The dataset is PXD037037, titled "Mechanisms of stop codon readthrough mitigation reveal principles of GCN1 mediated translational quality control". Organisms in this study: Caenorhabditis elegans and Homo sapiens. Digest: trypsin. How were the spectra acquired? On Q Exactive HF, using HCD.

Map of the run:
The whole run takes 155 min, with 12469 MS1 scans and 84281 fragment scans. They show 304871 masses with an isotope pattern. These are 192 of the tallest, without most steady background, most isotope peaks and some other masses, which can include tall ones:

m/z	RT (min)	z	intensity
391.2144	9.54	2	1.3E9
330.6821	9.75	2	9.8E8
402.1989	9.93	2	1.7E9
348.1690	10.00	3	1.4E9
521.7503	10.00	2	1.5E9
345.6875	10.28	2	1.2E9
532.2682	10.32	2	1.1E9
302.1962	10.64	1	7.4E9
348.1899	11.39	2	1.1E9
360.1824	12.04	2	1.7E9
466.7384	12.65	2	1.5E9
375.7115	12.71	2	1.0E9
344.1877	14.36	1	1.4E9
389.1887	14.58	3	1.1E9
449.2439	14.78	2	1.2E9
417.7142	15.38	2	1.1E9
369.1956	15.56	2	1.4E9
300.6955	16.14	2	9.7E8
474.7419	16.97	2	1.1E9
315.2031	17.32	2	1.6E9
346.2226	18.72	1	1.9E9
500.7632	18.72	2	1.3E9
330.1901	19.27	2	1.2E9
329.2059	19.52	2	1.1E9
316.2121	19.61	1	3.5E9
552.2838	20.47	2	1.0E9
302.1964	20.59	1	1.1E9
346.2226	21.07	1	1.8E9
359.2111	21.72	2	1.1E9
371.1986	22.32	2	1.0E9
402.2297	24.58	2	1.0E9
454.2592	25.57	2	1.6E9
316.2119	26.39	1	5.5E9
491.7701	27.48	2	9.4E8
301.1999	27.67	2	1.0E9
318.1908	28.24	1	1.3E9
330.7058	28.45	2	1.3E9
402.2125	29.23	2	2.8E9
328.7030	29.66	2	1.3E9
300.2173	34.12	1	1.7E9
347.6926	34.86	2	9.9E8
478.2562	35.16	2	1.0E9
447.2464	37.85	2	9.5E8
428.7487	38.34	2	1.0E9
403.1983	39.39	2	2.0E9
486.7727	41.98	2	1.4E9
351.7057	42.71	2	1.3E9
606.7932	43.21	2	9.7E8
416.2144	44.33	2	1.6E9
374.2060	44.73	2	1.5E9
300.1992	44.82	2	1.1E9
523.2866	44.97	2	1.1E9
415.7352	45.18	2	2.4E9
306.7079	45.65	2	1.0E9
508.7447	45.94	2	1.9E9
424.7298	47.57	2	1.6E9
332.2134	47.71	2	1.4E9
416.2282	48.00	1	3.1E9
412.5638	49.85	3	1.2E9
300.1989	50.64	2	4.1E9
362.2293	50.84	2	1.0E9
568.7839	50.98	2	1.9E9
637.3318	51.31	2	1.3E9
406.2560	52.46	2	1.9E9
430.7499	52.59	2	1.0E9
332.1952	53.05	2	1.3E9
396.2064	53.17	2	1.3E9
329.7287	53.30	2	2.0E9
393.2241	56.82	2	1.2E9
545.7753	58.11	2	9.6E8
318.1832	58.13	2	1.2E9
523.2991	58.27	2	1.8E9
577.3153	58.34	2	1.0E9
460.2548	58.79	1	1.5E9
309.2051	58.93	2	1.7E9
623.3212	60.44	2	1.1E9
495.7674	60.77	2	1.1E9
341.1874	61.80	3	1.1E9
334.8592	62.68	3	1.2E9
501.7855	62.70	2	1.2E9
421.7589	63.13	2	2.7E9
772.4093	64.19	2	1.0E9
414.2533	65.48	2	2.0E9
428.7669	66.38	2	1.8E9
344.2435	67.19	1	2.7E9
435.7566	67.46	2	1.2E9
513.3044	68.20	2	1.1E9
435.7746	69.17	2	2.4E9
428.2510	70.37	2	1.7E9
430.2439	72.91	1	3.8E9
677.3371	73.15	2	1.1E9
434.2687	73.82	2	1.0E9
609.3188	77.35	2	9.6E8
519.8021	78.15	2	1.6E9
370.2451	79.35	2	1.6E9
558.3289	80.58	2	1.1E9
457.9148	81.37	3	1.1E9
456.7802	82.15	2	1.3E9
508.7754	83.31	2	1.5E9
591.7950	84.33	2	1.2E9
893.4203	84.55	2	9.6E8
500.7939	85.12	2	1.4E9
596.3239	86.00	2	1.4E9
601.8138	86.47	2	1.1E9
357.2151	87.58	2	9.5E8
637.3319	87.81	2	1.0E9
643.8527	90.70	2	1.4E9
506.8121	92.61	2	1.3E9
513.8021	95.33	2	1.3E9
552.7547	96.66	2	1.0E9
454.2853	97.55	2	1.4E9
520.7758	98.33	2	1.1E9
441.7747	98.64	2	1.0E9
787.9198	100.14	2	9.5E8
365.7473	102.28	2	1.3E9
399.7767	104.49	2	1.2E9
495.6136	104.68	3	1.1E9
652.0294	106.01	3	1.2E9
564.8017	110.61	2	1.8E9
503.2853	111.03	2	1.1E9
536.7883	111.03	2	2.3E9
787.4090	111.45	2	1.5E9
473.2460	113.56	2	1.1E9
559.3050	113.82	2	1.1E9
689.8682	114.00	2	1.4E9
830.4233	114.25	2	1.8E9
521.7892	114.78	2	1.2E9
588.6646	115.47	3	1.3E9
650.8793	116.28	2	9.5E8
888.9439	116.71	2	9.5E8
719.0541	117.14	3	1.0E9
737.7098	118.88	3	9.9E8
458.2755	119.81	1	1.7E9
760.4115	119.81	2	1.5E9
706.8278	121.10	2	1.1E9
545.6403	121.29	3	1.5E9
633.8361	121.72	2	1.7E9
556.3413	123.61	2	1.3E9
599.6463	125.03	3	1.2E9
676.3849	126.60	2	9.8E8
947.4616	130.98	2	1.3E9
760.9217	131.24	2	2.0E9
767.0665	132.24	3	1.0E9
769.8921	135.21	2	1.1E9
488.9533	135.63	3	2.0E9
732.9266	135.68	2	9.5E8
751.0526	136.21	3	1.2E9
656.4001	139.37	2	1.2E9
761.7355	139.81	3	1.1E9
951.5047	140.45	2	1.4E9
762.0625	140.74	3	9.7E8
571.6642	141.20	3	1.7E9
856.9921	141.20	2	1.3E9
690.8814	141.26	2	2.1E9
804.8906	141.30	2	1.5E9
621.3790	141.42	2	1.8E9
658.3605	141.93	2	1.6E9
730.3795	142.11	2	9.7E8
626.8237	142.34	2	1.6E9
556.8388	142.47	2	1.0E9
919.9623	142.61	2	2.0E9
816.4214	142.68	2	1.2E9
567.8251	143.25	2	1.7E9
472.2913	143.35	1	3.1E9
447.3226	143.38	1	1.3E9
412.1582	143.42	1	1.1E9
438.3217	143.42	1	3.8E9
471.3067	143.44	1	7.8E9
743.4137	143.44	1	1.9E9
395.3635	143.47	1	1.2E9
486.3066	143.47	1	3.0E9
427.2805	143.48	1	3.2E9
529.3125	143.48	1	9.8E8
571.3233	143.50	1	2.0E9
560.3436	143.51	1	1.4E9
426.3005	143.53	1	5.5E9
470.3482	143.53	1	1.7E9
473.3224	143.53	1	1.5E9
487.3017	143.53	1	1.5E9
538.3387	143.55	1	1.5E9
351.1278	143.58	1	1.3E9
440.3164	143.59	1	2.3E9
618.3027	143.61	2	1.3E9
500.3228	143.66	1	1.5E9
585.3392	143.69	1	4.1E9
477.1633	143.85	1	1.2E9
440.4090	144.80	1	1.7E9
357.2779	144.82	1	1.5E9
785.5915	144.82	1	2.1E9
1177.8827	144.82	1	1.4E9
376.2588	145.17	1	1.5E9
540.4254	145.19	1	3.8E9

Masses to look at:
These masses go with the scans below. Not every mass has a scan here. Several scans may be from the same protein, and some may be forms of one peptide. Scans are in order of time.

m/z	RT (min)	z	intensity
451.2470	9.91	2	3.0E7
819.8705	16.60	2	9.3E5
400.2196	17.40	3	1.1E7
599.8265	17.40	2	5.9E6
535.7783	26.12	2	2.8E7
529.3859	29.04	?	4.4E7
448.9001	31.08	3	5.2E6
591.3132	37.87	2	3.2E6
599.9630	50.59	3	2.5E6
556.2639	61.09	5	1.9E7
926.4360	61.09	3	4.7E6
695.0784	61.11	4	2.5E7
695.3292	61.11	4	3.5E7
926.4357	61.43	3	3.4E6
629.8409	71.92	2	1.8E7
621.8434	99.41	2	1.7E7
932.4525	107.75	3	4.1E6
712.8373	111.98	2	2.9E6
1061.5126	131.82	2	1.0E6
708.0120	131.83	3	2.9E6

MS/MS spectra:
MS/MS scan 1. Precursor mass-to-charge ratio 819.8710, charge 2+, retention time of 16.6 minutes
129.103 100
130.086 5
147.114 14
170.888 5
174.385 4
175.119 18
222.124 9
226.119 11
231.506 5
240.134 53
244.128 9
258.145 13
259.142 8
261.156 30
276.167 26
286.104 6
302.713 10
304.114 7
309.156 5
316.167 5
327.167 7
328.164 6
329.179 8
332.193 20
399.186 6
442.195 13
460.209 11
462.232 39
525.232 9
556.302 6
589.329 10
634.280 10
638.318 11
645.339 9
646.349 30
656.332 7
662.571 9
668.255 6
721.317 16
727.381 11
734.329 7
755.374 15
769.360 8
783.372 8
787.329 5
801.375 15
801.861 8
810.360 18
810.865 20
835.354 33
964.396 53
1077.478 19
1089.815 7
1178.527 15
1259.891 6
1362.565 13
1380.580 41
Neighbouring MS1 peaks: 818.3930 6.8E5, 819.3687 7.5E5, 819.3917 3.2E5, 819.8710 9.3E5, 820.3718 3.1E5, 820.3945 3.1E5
What each peak is: y1 at 175.119, y2 at 276.167, y4 at 462.232, y6 at 634.280, y7 at 721.317, y8 at 835.354, y9 at 964.396, y10 at 1077.478, y11 at 1178.527, y13 at 1380.580, b2 at 258.145, b4 at 460.209, b13 at 1362.565, y2-NH3 at 259.142, b2-H2O at 240.134, b3-H2O at 327.167, b4-H2O at 442.195, b6-H2O at 656.332, parent-H2O++ at 810.360, int SDT-H2O at 286.104, int SDT at 304.114, parent-H2O++ iso1 at 810.865
Sequences that fit: {"EKSDTIENSGDGETR with an M+1 precursor": "99%"}
Source protein: CSD domain-containing protein (cey-4, G5EDV3)

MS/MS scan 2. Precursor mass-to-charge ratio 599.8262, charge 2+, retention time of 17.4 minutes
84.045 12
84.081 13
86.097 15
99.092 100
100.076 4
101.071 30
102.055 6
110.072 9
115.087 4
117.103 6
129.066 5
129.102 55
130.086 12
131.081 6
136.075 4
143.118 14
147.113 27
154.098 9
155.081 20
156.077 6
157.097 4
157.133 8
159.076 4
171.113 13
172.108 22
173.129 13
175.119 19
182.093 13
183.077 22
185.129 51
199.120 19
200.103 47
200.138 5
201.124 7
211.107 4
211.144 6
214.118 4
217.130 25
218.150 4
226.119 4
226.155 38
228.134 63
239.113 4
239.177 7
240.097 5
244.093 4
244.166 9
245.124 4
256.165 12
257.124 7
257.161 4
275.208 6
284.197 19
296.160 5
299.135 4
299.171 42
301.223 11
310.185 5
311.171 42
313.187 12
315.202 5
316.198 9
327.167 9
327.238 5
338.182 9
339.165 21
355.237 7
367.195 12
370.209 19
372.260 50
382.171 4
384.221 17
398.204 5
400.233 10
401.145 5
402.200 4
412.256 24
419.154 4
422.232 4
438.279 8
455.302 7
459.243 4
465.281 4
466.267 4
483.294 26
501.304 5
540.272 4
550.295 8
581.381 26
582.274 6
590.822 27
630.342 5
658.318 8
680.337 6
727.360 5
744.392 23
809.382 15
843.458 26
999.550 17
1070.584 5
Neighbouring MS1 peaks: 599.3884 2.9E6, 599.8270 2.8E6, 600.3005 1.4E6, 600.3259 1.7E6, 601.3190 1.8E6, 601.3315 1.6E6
What each peak is: y1 at 147.113, y2 at 275.208, y3 at 372.260, y4 at 501.304, y5 at 630.342, y6 at 744.392, y7 at 843.458, y7++ at 422.232, y9 at 999.550, y10 at 1070.584, b2 at 200.103, b3 at 257.124, y1-H2O at 129.102, y1-NH3 at 130.086, y3-NH3 at 355.237, y4-H2O at 483.294, y6-NH3 at 727.360, b2-H2O at 182.093, b2-NH3 at 183.077, b3-H2O at 239.113, b3-NH3 at 240.097, b4-H2O at 338.182, b4-NH3 at 339.165, b7-H2O at 680.337, b8-H2O at 809.382, a1 at 101.071, a2 at 172.108, parent-H2O++ at 590.822, int AGV at 228.134, int GVV at 256.165, int VVN at 313.187, int GVVN at 370.209, Imm-E-H2O at 84.045, Imm-K-NH3 at 84.081, Imm-E at 102.055
Sequences that fit: {"QAGVVNEEPKK": "99%"}
Source protein: KH domain-containing protein akap-1 (akap-1, Q09285)

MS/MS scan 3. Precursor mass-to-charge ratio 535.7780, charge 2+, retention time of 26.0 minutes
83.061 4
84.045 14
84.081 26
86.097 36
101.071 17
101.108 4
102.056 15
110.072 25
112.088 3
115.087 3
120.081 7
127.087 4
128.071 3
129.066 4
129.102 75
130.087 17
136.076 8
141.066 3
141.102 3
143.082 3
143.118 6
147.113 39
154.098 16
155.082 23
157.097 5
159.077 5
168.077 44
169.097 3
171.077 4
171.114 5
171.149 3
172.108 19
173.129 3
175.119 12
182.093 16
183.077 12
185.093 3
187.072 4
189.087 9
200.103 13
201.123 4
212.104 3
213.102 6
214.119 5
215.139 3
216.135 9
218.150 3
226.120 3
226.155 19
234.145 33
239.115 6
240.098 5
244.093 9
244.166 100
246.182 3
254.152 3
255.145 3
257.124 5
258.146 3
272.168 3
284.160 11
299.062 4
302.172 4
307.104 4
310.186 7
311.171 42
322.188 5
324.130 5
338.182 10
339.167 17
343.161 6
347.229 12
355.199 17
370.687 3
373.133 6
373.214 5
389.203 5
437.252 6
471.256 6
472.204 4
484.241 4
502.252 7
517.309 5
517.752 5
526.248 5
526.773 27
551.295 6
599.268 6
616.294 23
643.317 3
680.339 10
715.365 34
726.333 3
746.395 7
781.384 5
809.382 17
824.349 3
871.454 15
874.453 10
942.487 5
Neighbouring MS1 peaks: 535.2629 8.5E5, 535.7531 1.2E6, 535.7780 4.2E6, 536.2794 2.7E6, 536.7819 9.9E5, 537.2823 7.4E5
Compared with scan 2, this peptide measures about 128.10 Da lighter. Shared peaks include scan 2's b2, b3 and y1. Shifted by that mass: that scan's y3 to 244.166 (y2 here), y4 to 373.214 (y3 here), y5 to 502.252 (y4 here), y6 to 616.294 (y5 here), y7 to 715.365 (y6 here).
What each peak is: y1 at 147.113, y2 at 244.166, y3 at 373.214, y4 at 502.252, y5 at 616.294, y6 at 715.365, y8 at 871.454, y9 at 942.487, b2 at 200.103, b3 at 257.124, y1-H2O at 129.102, y1-NH3 at 130.087, y2-H2O at 226.155, y3-H2O at 355.199, y4-H2O at 484.241, y5-NH3 at 599.268, b2-H2O at 182.093, b2-NH3 at 183.077, b3-H2O at 239.115, b3-NH3 at 240.098, b4-H2O at 338.182, b4-NH3 at 339.167, b5-H2O at 437.252, b6-H2O at 551.295, b7-H2O at 680.339, b8-H2O at 809.382, a1 at 101.071, a2 at 172.108, parent-H2O++ at 526.773, int AG at 129.066, int GV at 157.097, int VN at 214.119, int NE at 244.093, int VNE at 343.161, int NEE at 373.133, int VNEE at 472.204, Imm-E-H2O at 84.045, Imm-K-NH3 at 84.081, Imm-K at 101.108, Imm-E at 102.056
Sequences that fit: {"QAGVVNEEPK": "99%"}
Source protein: KH domain-containing protein akap-1 (akap-1, Q09285)

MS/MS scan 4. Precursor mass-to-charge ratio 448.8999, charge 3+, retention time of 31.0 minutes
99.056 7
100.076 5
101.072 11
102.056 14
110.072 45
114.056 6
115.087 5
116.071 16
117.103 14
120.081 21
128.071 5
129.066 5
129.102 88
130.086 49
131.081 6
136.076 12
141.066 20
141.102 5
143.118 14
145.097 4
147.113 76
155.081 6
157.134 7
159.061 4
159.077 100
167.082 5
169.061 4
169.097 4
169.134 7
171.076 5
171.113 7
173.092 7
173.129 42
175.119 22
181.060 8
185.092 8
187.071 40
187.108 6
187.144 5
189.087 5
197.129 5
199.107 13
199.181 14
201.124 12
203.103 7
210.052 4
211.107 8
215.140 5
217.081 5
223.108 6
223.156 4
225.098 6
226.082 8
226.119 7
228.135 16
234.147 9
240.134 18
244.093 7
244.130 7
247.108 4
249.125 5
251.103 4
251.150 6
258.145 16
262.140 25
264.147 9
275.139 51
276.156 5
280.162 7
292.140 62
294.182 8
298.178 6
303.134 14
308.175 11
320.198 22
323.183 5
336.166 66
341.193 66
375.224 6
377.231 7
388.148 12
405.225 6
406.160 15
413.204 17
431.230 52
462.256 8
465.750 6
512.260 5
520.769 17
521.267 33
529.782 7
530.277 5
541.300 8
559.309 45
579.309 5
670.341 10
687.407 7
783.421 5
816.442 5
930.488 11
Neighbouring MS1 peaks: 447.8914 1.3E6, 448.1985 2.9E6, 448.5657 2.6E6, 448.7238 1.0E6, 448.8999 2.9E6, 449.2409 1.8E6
What each peak is: y1 at 147.113, y2 at 262.140, y3 at 375.224, y4 at 462.256, y5 at 559.309, y5++ at 280.162, y6 at 687.407, y7 at 816.442, y8 at 930.488, y8++ at 465.750, y9++ at 529.782, y10++ at 579.309, b2 at 187.071, y1-H2O at 129.102, y1-NH3 at 130.086, y2-H2O at 244.130, y5-H2O at 541.300, y9-H2O++ at 520.769, y9-NH3++ at 521.267, b2-H2O at 169.061, a2 at 159.077, a3 at 258.145, int PSI at 298.178, int PSID at 413.204, Imm-Q at 101.072, Imm-E at 102.056
Sequences that fit: {"DAVQNEKPSIDK with an M+1 precursor": "99%"}
Source protein: KH domain-containing protein akap-1 (akap-1, Q09285)

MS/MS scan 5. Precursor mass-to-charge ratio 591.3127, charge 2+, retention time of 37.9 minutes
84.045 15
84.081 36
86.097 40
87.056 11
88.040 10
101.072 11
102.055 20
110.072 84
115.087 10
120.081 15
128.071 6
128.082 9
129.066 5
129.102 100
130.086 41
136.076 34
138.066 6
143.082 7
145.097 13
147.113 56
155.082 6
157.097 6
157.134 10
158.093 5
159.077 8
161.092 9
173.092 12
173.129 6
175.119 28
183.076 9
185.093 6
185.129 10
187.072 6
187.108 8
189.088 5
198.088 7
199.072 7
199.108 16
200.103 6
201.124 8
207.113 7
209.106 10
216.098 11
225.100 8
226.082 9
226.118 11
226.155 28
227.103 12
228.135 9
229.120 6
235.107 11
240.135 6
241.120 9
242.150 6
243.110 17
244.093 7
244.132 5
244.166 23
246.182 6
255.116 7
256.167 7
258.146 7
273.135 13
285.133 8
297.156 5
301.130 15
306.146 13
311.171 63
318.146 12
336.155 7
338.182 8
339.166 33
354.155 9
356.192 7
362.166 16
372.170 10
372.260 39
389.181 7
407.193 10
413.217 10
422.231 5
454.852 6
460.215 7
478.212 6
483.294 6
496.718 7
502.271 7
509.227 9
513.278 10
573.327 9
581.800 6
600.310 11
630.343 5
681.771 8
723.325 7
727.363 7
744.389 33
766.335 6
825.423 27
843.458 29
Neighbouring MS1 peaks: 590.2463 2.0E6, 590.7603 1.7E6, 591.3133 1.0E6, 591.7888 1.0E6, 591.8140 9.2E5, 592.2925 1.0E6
Against scan 2, the neutral mass is about 17.03 Da lighter. Recurring here: that scan's y1, y3, y5, y6, y7 and y7++. Moved by the same mass: scan 2's b2 to 183.076.
What each peak is: y1 at 147.113, y3 at 372.260, y5 at 630.343, y6 at 744.389, y7 at 843.458, y7++ at 422.231, b2 at 183.076, b4 at 339.166, y1-H2O at 129.102, y1-NH3 at 130.086, y4-H2O at 483.294, y6-NH3 at 727.363, a1 at 84.045, a2 at 155.082, a4 at 311.171, Imm-K-NH3 at 84.081, Imm-N at 87.056, Imm-Q at 101.072, Imm-E at 102.055
Sequences that fit: {"[Gln->pyro-Glu]-QAGVVNEEPKK": "98%"}
Source protein: KH domain-containing protein akap-1 (akap-1, Q09285)
Likely co-fragmented peptide: QNLPQSPPGSR (2+), giving y1 at 175.119, b2 at 243.110, b3 at 356.192, y5 at 513.278, y6 at 600.310, y8 at 825.423

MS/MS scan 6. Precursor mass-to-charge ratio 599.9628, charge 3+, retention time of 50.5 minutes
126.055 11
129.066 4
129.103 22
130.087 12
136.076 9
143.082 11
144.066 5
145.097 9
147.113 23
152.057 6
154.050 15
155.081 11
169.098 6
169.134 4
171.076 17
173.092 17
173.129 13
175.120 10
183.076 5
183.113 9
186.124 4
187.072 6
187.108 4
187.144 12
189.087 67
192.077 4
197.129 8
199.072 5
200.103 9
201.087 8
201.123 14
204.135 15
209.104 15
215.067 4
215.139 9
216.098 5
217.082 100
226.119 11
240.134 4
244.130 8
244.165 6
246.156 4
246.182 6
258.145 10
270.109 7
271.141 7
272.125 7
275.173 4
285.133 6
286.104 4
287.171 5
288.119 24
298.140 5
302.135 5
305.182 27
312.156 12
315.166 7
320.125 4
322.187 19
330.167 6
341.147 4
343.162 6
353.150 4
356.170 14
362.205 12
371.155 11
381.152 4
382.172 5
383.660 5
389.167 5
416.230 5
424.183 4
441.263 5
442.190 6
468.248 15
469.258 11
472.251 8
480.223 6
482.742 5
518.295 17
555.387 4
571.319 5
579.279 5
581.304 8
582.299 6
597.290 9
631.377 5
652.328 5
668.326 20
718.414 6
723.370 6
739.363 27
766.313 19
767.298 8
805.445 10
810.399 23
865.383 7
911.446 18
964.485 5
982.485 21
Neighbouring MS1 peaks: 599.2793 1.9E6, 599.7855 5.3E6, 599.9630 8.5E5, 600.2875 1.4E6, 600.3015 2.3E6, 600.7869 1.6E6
What each peak is: y1 at 147.113, y2 at 275.173, y3 at 362.205, y5 at 518.295, y6 at 631.377, y7 at 718.414, y8 at 805.445, b2 at 187.072, b4 at 381.152, b5 at 480.223, b8 at 766.313, b8++ at 383.660, b9 at 865.383, y1-H2O at 129.103, y1-NH3 at 130.087, y2-NH3 at 258.145, y3-NH3++ at 173.092, a3 at 216.098
Sequences that fit: {"AN[Deamidated]GHVNGDVQSSIGVSQK": "95%"}
Source protein: KH domain-containing protein akap-1 (akap-1, Q09285)

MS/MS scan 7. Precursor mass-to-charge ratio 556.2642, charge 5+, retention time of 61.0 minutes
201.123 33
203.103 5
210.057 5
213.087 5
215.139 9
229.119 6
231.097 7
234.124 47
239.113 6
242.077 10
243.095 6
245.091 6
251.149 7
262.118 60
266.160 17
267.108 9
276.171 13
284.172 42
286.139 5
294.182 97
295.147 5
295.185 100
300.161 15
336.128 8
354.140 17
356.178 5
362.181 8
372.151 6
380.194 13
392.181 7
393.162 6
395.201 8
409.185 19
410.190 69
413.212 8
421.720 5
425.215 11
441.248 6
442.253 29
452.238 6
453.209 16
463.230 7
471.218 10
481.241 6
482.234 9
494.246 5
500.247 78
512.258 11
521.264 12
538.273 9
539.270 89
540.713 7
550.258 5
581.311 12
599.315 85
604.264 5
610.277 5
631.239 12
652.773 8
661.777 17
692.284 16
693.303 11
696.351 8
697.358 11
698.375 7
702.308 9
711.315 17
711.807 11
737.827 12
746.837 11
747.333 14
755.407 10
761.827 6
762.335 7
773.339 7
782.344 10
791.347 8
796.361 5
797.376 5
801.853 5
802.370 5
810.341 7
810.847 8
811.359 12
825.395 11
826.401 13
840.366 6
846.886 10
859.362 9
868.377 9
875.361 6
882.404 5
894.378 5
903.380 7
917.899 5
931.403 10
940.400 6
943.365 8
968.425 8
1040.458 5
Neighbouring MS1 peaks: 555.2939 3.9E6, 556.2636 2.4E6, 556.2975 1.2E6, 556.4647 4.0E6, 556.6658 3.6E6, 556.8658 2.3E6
What each peak is: y2 at 284.172, y3 at 413.212, y4 at 500.247, y5 at 599.315, y5++ at 300.161, y6 at 698.375, y7 at 755.407, y8++ at 421.720, b2 at 201.123, b12++ at 693.303, b13++ at 761.827, b14++ at 811.359, b15++ at 846.886, b16++ at 882.404, b18++ at 968.425, b20++ at 1040.458, y2-H2O at 266.160, y3-H2O at 395.201, y4-H2O at 482.234, y5-H2O at 581.311, y8-NH3 at 825.395, y16-NH3++ at 796.361, b14-H2O++ at 802.370, int TDH-H2O at 336.128, int TDH at 354.140, int EIH-H2O at 362.181, int EIH at 380.194, int TDHV at 453.209, int EIHT at 481.241, b13++ iso1 at 762.335
Sequences that fit: {"TVEIHTETEETDHVAAGDSGVVSEHK": "99%"}
Source protein: KH domain-containing protein akap-1 (akap-1, Q09285)

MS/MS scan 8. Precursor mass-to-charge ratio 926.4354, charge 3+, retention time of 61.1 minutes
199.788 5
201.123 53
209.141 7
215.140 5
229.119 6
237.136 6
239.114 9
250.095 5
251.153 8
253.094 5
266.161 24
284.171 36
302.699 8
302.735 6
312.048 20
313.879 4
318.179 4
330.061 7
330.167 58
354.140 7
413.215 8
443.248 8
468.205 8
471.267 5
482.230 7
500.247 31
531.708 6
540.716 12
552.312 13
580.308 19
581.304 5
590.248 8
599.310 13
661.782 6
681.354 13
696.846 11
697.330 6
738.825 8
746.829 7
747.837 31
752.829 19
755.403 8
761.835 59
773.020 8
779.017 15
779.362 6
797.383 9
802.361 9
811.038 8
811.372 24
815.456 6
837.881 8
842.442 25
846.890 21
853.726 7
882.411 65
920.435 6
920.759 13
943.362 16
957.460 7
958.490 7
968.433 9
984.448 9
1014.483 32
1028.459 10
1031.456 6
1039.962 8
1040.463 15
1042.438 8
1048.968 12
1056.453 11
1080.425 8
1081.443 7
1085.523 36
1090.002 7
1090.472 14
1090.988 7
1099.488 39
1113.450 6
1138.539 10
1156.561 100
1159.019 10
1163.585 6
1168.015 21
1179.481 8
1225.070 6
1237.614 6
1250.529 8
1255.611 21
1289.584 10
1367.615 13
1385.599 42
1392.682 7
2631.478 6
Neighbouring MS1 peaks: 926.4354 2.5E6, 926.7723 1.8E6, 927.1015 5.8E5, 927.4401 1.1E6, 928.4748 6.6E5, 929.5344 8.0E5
Same neutral mass as scan 7, in a different charge state and at about the same time. The peaks in common include scan 7's b16++, b18++, b20++, y2, y3, y4, y5 and y7.
What each peak is: y2 at 284.171, y3 at 413.215, y4 at 500.247, y5 at 599.310, y7 at 755.403, y8 at 842.442, y9 at 957.460, y10 at 1014.483, y11 at 1085.523, y12 at 1156.561, y13 at 1255.611, y14 at 1392.682, y14++ at 696.846, y19++ at 984.448, y20++ at 1048.968, y21++ at 1099.488, y22++ at 1168.015, b2 at 201.123, b3 at 330.167, b4 at 443.248, b5 at 580.308, b6 at 681.354, b12 at 1385.599, b13++ at 761.835, b14++ at 811.372, b15++ at 846.890, b16++ at 882.411, b18++ at 968.433, b20++ at 1040.463, b21++ at 1090.002, y2-H2O at 266.161, y4-H2O at 482.230, y5-H2O at 581.304, y12-H2O at 1138.539, y13-H2O at 1237.614, y20-H2O++ at 1039.962, y21-H2O++ at 1090.472, y21-NH3++ at 1090.988, y22-H2O++ at 1159.019, b12-H2O at 1367.615, b13-H2O++ at 752.829, b14-H2O++ at 802.361, b15-H2O++ at 837.881, b20-H2O++ at 1031.456, a5 at 552.312, parent-H2O+++ at 920.435, parent-NH3+++ at 920.759, int HV-CO at 209.141, int VE at 229.119, int HV at 237.136, int HT at 239.114, int DH at 253.094, int TDH at 354.140
Sequences that fit: {"TVEIHTETEETDHVAAGDSGVVSEHK": "99%"}
Source protein: KH domain-containing protein akap-1 (akap-1, Q09285)

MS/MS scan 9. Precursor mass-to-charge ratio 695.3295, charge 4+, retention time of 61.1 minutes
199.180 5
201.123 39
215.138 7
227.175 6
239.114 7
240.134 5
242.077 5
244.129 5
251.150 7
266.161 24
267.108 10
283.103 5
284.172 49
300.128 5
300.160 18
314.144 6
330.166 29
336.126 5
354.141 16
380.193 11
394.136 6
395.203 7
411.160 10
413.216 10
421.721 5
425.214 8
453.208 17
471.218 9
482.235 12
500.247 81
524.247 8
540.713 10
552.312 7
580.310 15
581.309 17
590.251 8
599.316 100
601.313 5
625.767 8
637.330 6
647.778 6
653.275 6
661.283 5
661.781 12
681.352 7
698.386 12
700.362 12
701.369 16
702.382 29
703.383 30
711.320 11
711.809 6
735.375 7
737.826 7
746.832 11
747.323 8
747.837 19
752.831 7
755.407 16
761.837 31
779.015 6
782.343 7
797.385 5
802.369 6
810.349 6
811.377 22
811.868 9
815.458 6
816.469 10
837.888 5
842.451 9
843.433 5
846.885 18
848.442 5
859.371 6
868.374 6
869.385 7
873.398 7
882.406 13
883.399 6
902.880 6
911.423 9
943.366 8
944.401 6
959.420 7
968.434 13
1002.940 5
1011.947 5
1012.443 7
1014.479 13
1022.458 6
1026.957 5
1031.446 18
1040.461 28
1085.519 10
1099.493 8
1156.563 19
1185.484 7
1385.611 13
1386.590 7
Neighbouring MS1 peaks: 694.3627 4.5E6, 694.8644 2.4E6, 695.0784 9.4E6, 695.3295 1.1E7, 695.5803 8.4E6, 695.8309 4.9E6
What each peak is: y2 at 284.172, y3 at 413.216, y4 at 500.247, y5 at 599.316, y5++ at 300.160, y6 at 698.386, y7 at 755.407, y8 at 842.451, y8++ at 421.721, y10 at 1014.479, y11 at 1085.519, y12 at 1156.563, y21++ at 1099.493, y22+++ at 779.015, b2 at 201.123, b3 at 330.166, b5 at 580.310, b6 at 681.352, b12 at 1385.611, b13++ at 761.837, b14++ at 811.377, b15++ at 846.885, b16++ at 882.406, b18++ at 968.434, b19++ at 1011.947, b20++ at 1040.461, y2-H2O at 266.161, y3-H2O at 395.203, y4-H2O at 482.235, y5-H2O at 581.309, b13-H2O++ at 752.831, b14-H2O++ at 802.369, b15-H2O++ at 837.888, b16-H2O++ at 873.398, b18-H2O++ at 959.420, b19-H2O++ at 1002.940, b20-H2O++ at 1031.446, a5 at 552.312, int HT at 239.114, int SGV at 244.129, int IH at 251.150, int EH at 267.108, int TDH at 354.141, int EIH at 380.193, int TDHV at 453.208, b19++ iso1 at 1012.443
Sequences that fit: {"TVEIHTETEETDHVAAGDSGVVSEHK with an M+1 precursor": "99%"}
Source protein: KH domain-containing protein akap-1 (akap-1, Q09285)

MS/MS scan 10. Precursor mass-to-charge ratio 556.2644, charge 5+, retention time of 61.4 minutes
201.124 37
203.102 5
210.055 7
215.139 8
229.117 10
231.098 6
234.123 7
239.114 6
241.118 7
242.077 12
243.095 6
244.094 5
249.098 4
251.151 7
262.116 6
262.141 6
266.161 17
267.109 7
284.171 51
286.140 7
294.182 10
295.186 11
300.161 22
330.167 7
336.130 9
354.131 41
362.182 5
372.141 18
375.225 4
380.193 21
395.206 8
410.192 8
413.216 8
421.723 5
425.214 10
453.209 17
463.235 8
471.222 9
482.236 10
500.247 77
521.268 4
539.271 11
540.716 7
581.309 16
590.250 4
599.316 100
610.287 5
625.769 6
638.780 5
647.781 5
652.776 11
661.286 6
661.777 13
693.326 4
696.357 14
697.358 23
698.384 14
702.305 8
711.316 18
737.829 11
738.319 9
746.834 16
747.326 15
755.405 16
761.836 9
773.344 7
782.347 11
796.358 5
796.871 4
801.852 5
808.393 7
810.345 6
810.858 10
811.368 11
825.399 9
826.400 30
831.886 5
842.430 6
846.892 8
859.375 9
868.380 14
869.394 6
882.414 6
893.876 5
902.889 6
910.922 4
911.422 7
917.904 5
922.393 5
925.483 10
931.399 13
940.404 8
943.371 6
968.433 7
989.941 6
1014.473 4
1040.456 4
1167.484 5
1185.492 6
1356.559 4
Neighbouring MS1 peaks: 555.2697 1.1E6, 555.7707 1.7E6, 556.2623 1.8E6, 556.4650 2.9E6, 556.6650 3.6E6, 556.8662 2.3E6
The same precursor as scan 7 and at about the same time. The peaks in common include scan 7's y2, y3, y4, y5, y5++, y6, y7 and y8++.
What each peak is: y2 at 284.171, y3 at 413.216, y4 at 500.247, y5 at 599.316, y5++ at 300.161, y6 at 698.384, y7 at 755.405, y8 at 842.430, y8++ at 421.723, b2 at 201.124, b3 at 330.167, b13++ at 761.836, b14++ at 811.368, b15++ at 846.892, b16++ at 882.414, b17++ at 910.922, b18++ at 968.433, b20++ at 1040.456, y2-H2O at 266.161, y3-H2O at 395.206, y4-H2O at 482.236, y5-H2O at 581.309, int AGD at 244.094, int EIH-H2O at 362.182, int EIH at 380.193, int TDHV at 453.209, b17++ iso1 at 911.422
Sequences that fit: {"TVEIHTETEETDHVAAGDSGVVSEHK": "99%"}
Source protein: KH domain-containing protein akap-1 (akap-1, Q09285)

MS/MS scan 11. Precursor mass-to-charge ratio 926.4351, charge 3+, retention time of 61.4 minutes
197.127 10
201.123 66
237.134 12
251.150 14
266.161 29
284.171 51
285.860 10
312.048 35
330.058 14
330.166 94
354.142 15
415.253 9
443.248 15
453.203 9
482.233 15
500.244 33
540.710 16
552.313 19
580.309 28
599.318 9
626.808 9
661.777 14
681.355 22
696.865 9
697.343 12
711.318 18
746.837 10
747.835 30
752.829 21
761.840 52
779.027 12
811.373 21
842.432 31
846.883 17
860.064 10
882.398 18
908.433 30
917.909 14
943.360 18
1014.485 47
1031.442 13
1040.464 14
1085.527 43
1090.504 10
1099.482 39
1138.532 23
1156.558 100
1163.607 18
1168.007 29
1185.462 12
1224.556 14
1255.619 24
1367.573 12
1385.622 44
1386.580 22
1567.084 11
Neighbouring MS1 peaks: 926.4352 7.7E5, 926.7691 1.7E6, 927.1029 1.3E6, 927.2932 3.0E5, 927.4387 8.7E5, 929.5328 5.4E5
The same precursor as scan 8 and at about the same time. The peaks in common include that scan's y5, y8, y10, y11, y12, y13, y21++ and y22++.
What each peak is: y2 at 284.171, y4 at 500.244, y5 at 599.318, y8 at 842.432, y10 at 1014.485, y11 at 1085.527, y12 at 1156.558, y13 at 1255.619, y21++ at 1099.482, y22++ at 1168.007, y23++ at 1224.556, b2 at 201.123, b3 at 330.166, b4 at 443.248, b5 at 580.309, b6 at 681.355, b12 at 1385.622, b13++ at 761.840, b14++ at 811.373, b15++ at 846.883, b16++ at 882.398, b20++ at 1040.464, y2-H2O at 266.161, y4-H2O at 482.233, y12-H2O at 1138.532, y21-H2O++ at 1090.504, b12-H2O at 1367.573, b13-H2O++ at 752.829, b20-H2O++ at 1031.442, a4 at 415.253, a5 at 552.313, int HV at 237.134, int IH at 251.150, int TDH at 354.142
Sequences that fit: {"TVEIHTETEETDHVAAGDSGVVSEHK": "99%"}
Source protein: KH domain-containing protein akap-1 (akap-1, Q09285)

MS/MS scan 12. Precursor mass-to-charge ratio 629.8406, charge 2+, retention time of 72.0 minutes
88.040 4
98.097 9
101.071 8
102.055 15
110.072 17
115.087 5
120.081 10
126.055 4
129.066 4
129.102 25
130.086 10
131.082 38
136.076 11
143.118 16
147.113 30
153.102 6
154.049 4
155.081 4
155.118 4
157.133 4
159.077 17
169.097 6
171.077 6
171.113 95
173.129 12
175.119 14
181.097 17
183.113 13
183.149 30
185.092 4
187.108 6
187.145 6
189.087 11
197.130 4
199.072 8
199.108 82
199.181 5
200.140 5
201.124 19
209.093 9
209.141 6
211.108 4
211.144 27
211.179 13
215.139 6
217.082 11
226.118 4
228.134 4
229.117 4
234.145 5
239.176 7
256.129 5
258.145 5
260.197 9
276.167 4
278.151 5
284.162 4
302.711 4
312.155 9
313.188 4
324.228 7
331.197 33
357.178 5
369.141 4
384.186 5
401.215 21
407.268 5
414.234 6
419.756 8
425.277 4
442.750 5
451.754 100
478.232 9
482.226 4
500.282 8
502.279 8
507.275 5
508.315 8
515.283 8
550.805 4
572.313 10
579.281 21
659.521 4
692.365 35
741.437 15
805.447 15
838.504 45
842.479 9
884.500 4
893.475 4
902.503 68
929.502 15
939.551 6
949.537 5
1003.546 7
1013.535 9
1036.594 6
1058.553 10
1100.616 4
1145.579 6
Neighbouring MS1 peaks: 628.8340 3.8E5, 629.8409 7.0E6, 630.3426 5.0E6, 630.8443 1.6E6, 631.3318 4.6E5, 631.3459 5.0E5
What each peak is: y1 at 147.113, y2 at 234.145, y3 at 331.197, y4 at 478.232, y5 at 579.281, y6 at 692.365, y7 at 805.447, y8 at 902.503, y8++ at 451.754, y9 at 1003.546, y9++ at 502.279, y10++ at 550.805, b2 at 159.077, b3 at 256.129, b4 at 357.178, y1-H2O at 129.102, y1-NH3 at 130.086, y3-H2O at 313.188, y4-CH4SO at 414.234, y5-CH4SO at 515.283, y8-CH4SO at 838.504, y8-H2O at 884.500, y8-CH4SO++ at 419.756, y8-H2O++ at 442.750, y9-CH4SO at 939.551, a2 at 131.082, a3 at 228.134, int PLL at 324.228, int TPLL at 425.277, int PLLTM[Oxidation] at 572.313
Sequences that fit: {"SAPTPLLTM[Oxidation]PSK": "99%"}
Source protein: KH domain-containing protein akap-1 (akap-1, Q09285)

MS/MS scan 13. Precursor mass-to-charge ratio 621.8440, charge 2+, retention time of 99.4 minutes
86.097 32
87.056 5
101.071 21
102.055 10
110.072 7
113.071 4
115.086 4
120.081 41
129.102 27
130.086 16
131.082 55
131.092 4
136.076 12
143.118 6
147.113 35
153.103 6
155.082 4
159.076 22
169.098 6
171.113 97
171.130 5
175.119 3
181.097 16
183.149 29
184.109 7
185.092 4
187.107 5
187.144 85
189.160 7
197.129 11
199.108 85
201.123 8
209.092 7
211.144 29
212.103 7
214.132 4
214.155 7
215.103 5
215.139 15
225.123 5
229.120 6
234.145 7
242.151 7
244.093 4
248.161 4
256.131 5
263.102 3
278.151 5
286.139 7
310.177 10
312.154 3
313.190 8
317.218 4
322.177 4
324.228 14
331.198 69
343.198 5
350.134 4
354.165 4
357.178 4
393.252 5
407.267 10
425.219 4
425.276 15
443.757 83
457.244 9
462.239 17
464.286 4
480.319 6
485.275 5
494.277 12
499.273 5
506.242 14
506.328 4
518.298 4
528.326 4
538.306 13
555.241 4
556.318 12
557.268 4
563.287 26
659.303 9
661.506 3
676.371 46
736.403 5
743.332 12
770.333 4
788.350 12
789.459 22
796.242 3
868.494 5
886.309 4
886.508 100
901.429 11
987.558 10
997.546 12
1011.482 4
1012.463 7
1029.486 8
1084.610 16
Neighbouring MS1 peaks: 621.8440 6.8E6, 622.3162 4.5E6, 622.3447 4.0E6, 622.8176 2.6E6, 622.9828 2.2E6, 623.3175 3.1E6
Against scan 12, the neutral mass is about 15.99 Da lighter. The peaks in common include that scan's b2, b3, b4, y1, y2 and y3. Shifted by that mass: that scan's y4 to 462.239, y5 to 563.287, y6 to 676.371, y7 to 789.459, y8 to 886.508.
What each peak is: y1 at 147.113, y2 at 234.145, y3 at 331.198, y4 at 462.239, y5 at 563.287, y6 at 676.371, y7 at 789.459, y8 at 886.508, y8++ at 443.757, y9 at 987.558, y9++ at 494.277, y10 at 1084.610, b2 at 159.076, b3 at 256.131, b4 at 357.178, y1-H2O at 129.102, y1-NH3 at 130.086, y3-H2O at 313.190, y8-H2O at 868.494, y9-H2O++ at 485.275, a2 at 131.082, int PLL at 324.228, int TPLL at 425.276, int PLLTM at 556.318, Imm-L/I at 86.097
Sequences that fit: {"SAPTPLLTMPSK": "99%"}
Source protein: KH domain-containing protein akap-1 (akap-1, Q09285)
Likely co-fragmented peptide: TIQIESDFYK (2+), giving b2 at 215.139, y2 at 310.177, b3 at 343.198, y3 at 457.244, y5 at 659.303, y6 at 788.350, y7 at 901.429, y8 at 1029.486

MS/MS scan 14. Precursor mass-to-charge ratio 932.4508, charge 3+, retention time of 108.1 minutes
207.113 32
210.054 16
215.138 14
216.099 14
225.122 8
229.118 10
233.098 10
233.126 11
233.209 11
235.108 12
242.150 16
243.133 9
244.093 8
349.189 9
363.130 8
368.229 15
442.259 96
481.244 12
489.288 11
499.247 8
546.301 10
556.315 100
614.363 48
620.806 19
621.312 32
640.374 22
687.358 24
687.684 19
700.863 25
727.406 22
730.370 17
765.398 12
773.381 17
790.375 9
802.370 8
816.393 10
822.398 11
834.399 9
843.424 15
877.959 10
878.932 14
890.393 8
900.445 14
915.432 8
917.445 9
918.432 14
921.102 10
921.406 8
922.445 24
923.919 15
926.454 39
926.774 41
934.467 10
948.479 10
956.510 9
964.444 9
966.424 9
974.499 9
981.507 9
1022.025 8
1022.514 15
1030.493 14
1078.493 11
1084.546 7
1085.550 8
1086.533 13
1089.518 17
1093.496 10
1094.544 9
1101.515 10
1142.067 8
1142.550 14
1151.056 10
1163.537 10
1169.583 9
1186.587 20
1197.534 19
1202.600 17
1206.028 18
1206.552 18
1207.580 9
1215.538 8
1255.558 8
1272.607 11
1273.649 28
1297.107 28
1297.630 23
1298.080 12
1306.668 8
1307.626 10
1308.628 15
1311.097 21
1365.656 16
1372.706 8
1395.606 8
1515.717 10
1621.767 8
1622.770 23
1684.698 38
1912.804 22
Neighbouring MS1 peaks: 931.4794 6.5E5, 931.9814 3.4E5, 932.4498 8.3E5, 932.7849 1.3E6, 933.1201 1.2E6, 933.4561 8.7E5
What each peak is: y6 at 640.374, y7 at 727.406, y8++ at 442.259, y10++ at 556.315, y13++ at 700.863, y15++ at 822.398, y16++ at 878.932, y21+++ at 816.393, b2 at 235.108, b11 at 1395.606, b14 at 1684.698, b16 at 1912.804, b18++ at 1078.493, b21++ at 1206.028, b23++ at 1311.097, y3-NH3 at 368.229, y9-NH3 at 981.507, y17-NH3++ at 948.479, y18-NH3++ at 1022.025, y19-NH3++ at 1086.533, y20-NH3++ at 1151.056, y22-NH3++ at 1272.607, b15-H2O++ at 890.393, b21-NH3++ at 1197.534, a2 at 207.113, parent-H2O+++ at 926.454, parent-NH3+++ at 926.774, int EFRL at 546.301
Sequences that fit: {"SFNEEEFRLNESSDIDRSPASPLR": "90%"}
Source protein: KH domain-containing protein akap-1 (akap-1, Q09285)

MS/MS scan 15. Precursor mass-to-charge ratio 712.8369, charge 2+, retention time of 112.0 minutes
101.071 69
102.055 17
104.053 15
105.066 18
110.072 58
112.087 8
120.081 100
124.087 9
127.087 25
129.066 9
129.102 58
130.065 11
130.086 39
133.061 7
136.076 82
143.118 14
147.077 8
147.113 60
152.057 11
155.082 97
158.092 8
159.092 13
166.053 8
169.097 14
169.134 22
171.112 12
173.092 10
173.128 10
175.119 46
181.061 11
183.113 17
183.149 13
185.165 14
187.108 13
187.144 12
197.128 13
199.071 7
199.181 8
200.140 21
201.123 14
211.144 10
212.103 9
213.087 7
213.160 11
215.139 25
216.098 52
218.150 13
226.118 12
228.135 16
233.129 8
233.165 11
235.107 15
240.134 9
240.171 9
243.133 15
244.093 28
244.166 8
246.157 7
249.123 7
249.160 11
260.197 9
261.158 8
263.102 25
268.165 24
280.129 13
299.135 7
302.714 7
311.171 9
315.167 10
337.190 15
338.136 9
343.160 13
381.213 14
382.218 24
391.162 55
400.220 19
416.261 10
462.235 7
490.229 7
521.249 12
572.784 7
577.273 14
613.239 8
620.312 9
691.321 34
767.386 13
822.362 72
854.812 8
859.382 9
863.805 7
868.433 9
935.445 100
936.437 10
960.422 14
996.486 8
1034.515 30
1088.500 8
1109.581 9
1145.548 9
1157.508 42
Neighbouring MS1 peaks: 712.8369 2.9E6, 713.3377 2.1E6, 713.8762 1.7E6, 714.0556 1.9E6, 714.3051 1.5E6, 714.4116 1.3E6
What each peak is: y1 at 175.119, y2 at 246.157, y4 at 416.261, y6 at 691.321, y7 at 822.362, y8 at 935.445, y9 at 1034.515, b2 at 263.102, b3 at 391.162, b4 at 490.229, y1-NH3 at 158.092, y10-NH3 at 1145.548, a2 at 235.107, a4 at 462.235, int DQV at 343.160, Imm-Q at 101.071, Imm-M at 104.053, Imm-R-NH3 at 112.087, Imm-F at 120.081
Sequences that fit: {"FDQVLMN[Deamidated]C[Carbamidomethyl]GLAR": "85%"}
Source protein: KH domain-containing protein akap-1 (akap-1, Q09285)

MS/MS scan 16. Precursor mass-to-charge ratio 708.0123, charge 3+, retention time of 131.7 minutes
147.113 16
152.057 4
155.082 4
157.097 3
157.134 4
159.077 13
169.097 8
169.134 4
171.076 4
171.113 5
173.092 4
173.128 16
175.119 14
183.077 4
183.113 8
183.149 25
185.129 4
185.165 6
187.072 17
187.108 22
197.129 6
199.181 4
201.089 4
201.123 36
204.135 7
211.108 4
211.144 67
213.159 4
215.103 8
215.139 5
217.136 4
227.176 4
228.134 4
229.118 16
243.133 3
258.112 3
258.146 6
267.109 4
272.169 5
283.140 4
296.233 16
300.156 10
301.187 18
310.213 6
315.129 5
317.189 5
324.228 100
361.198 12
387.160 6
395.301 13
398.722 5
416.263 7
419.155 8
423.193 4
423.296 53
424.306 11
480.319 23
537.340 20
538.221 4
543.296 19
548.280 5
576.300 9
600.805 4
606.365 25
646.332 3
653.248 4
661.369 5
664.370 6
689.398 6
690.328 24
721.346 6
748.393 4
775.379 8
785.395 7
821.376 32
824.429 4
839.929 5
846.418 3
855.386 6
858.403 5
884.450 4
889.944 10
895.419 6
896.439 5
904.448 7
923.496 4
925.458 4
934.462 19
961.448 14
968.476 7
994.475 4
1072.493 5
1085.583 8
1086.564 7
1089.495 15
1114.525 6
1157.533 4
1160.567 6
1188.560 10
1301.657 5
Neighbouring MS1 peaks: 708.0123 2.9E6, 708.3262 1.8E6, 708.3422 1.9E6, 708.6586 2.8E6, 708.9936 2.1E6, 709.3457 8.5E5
What each peak is: y1 at 175.119, y4 at 416.263, y5 at 576.300, y6 at 690.328, y7 at 821.376, y8 at 934.462, y14++ at 839.929, y15++ at 904.448, y16++ at 968.476, b2 at 187.072, b3 at 315.129, b7 at 846.418, b8 at 961.448, b9 at 1089.495, b10 at 1188.560, b11 at 1301.657, a2 at 159.077, a10 at 1160.567
Sequences that fit: {"DAQEVRFDQVLMNC[Carbamidomethyl]GLAR": "99%"}
Source protein: KH domain-containing protein akap-1 (akap-1, Q09285)

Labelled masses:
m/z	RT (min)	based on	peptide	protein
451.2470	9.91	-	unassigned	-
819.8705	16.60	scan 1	EKSDTIENSGDGETR with an M+1 precursor	cey-4
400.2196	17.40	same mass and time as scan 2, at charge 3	QAGVVNEEPKK	akap-1
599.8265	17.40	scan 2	QAGVVNEEPKK	akap-1
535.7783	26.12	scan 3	QAGVVNEEPK	akap-1
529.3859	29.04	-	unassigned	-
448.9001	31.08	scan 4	DAVQNEKPSIDK with an M+1 precursor	akap-1
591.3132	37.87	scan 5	[Gln->pyro-Glu]-QAGVVNEEPKK	akap-1
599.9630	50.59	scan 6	AN[Deamidated]GHVNGDVQSSIGVSQK	akap-1
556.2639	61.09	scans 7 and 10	TVEIHTETEETDHVAAGDSGVVSEHK	akap-1
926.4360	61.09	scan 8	TVEIHTETEETDHVAAGDSGVVSEHK	akap-1
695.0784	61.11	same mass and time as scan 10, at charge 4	TVEIHTETEETDHVAAGDSGVVSEHK	akap-1
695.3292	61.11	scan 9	TVEIHTETEETDHVAAGDSGVVSEHK with an M+1 precursor	akap-1
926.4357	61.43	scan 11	TVEIHTETEETDHVAAGDSGVVSEHK	akap-1
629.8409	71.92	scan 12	SAPTPLLTM[Oxidation]PSK	akap-1
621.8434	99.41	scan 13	SAPTPLLTMPSK	akap-1
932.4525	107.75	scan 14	SFNEEEFRLNESSDIDRSPASPLR	akap-1
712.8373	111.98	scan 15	FDQVLMN[Deamidated]C[Carbamidomethyl]GLAR	akap-1
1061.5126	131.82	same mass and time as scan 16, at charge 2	DAQEVRFDQVLMNC[Carbamidomethyl]GLAR	akap-1
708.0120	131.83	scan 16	DAQEVRFDQVLMNC[Carbamidomethyl]GLAR	akap-1

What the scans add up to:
- Scans 2, 3, 4, 5, 6, 7, 8, 9, 10, 11, 12, 13, 14, 15 and 16: 9 peptides of KH domain-containing protein akap-1 (akap-1, Q09285). These scans cover residues 167-184, 198-209, 225-250, 278-288, 309-320, 367-390 and 812-829 of its 867 residues.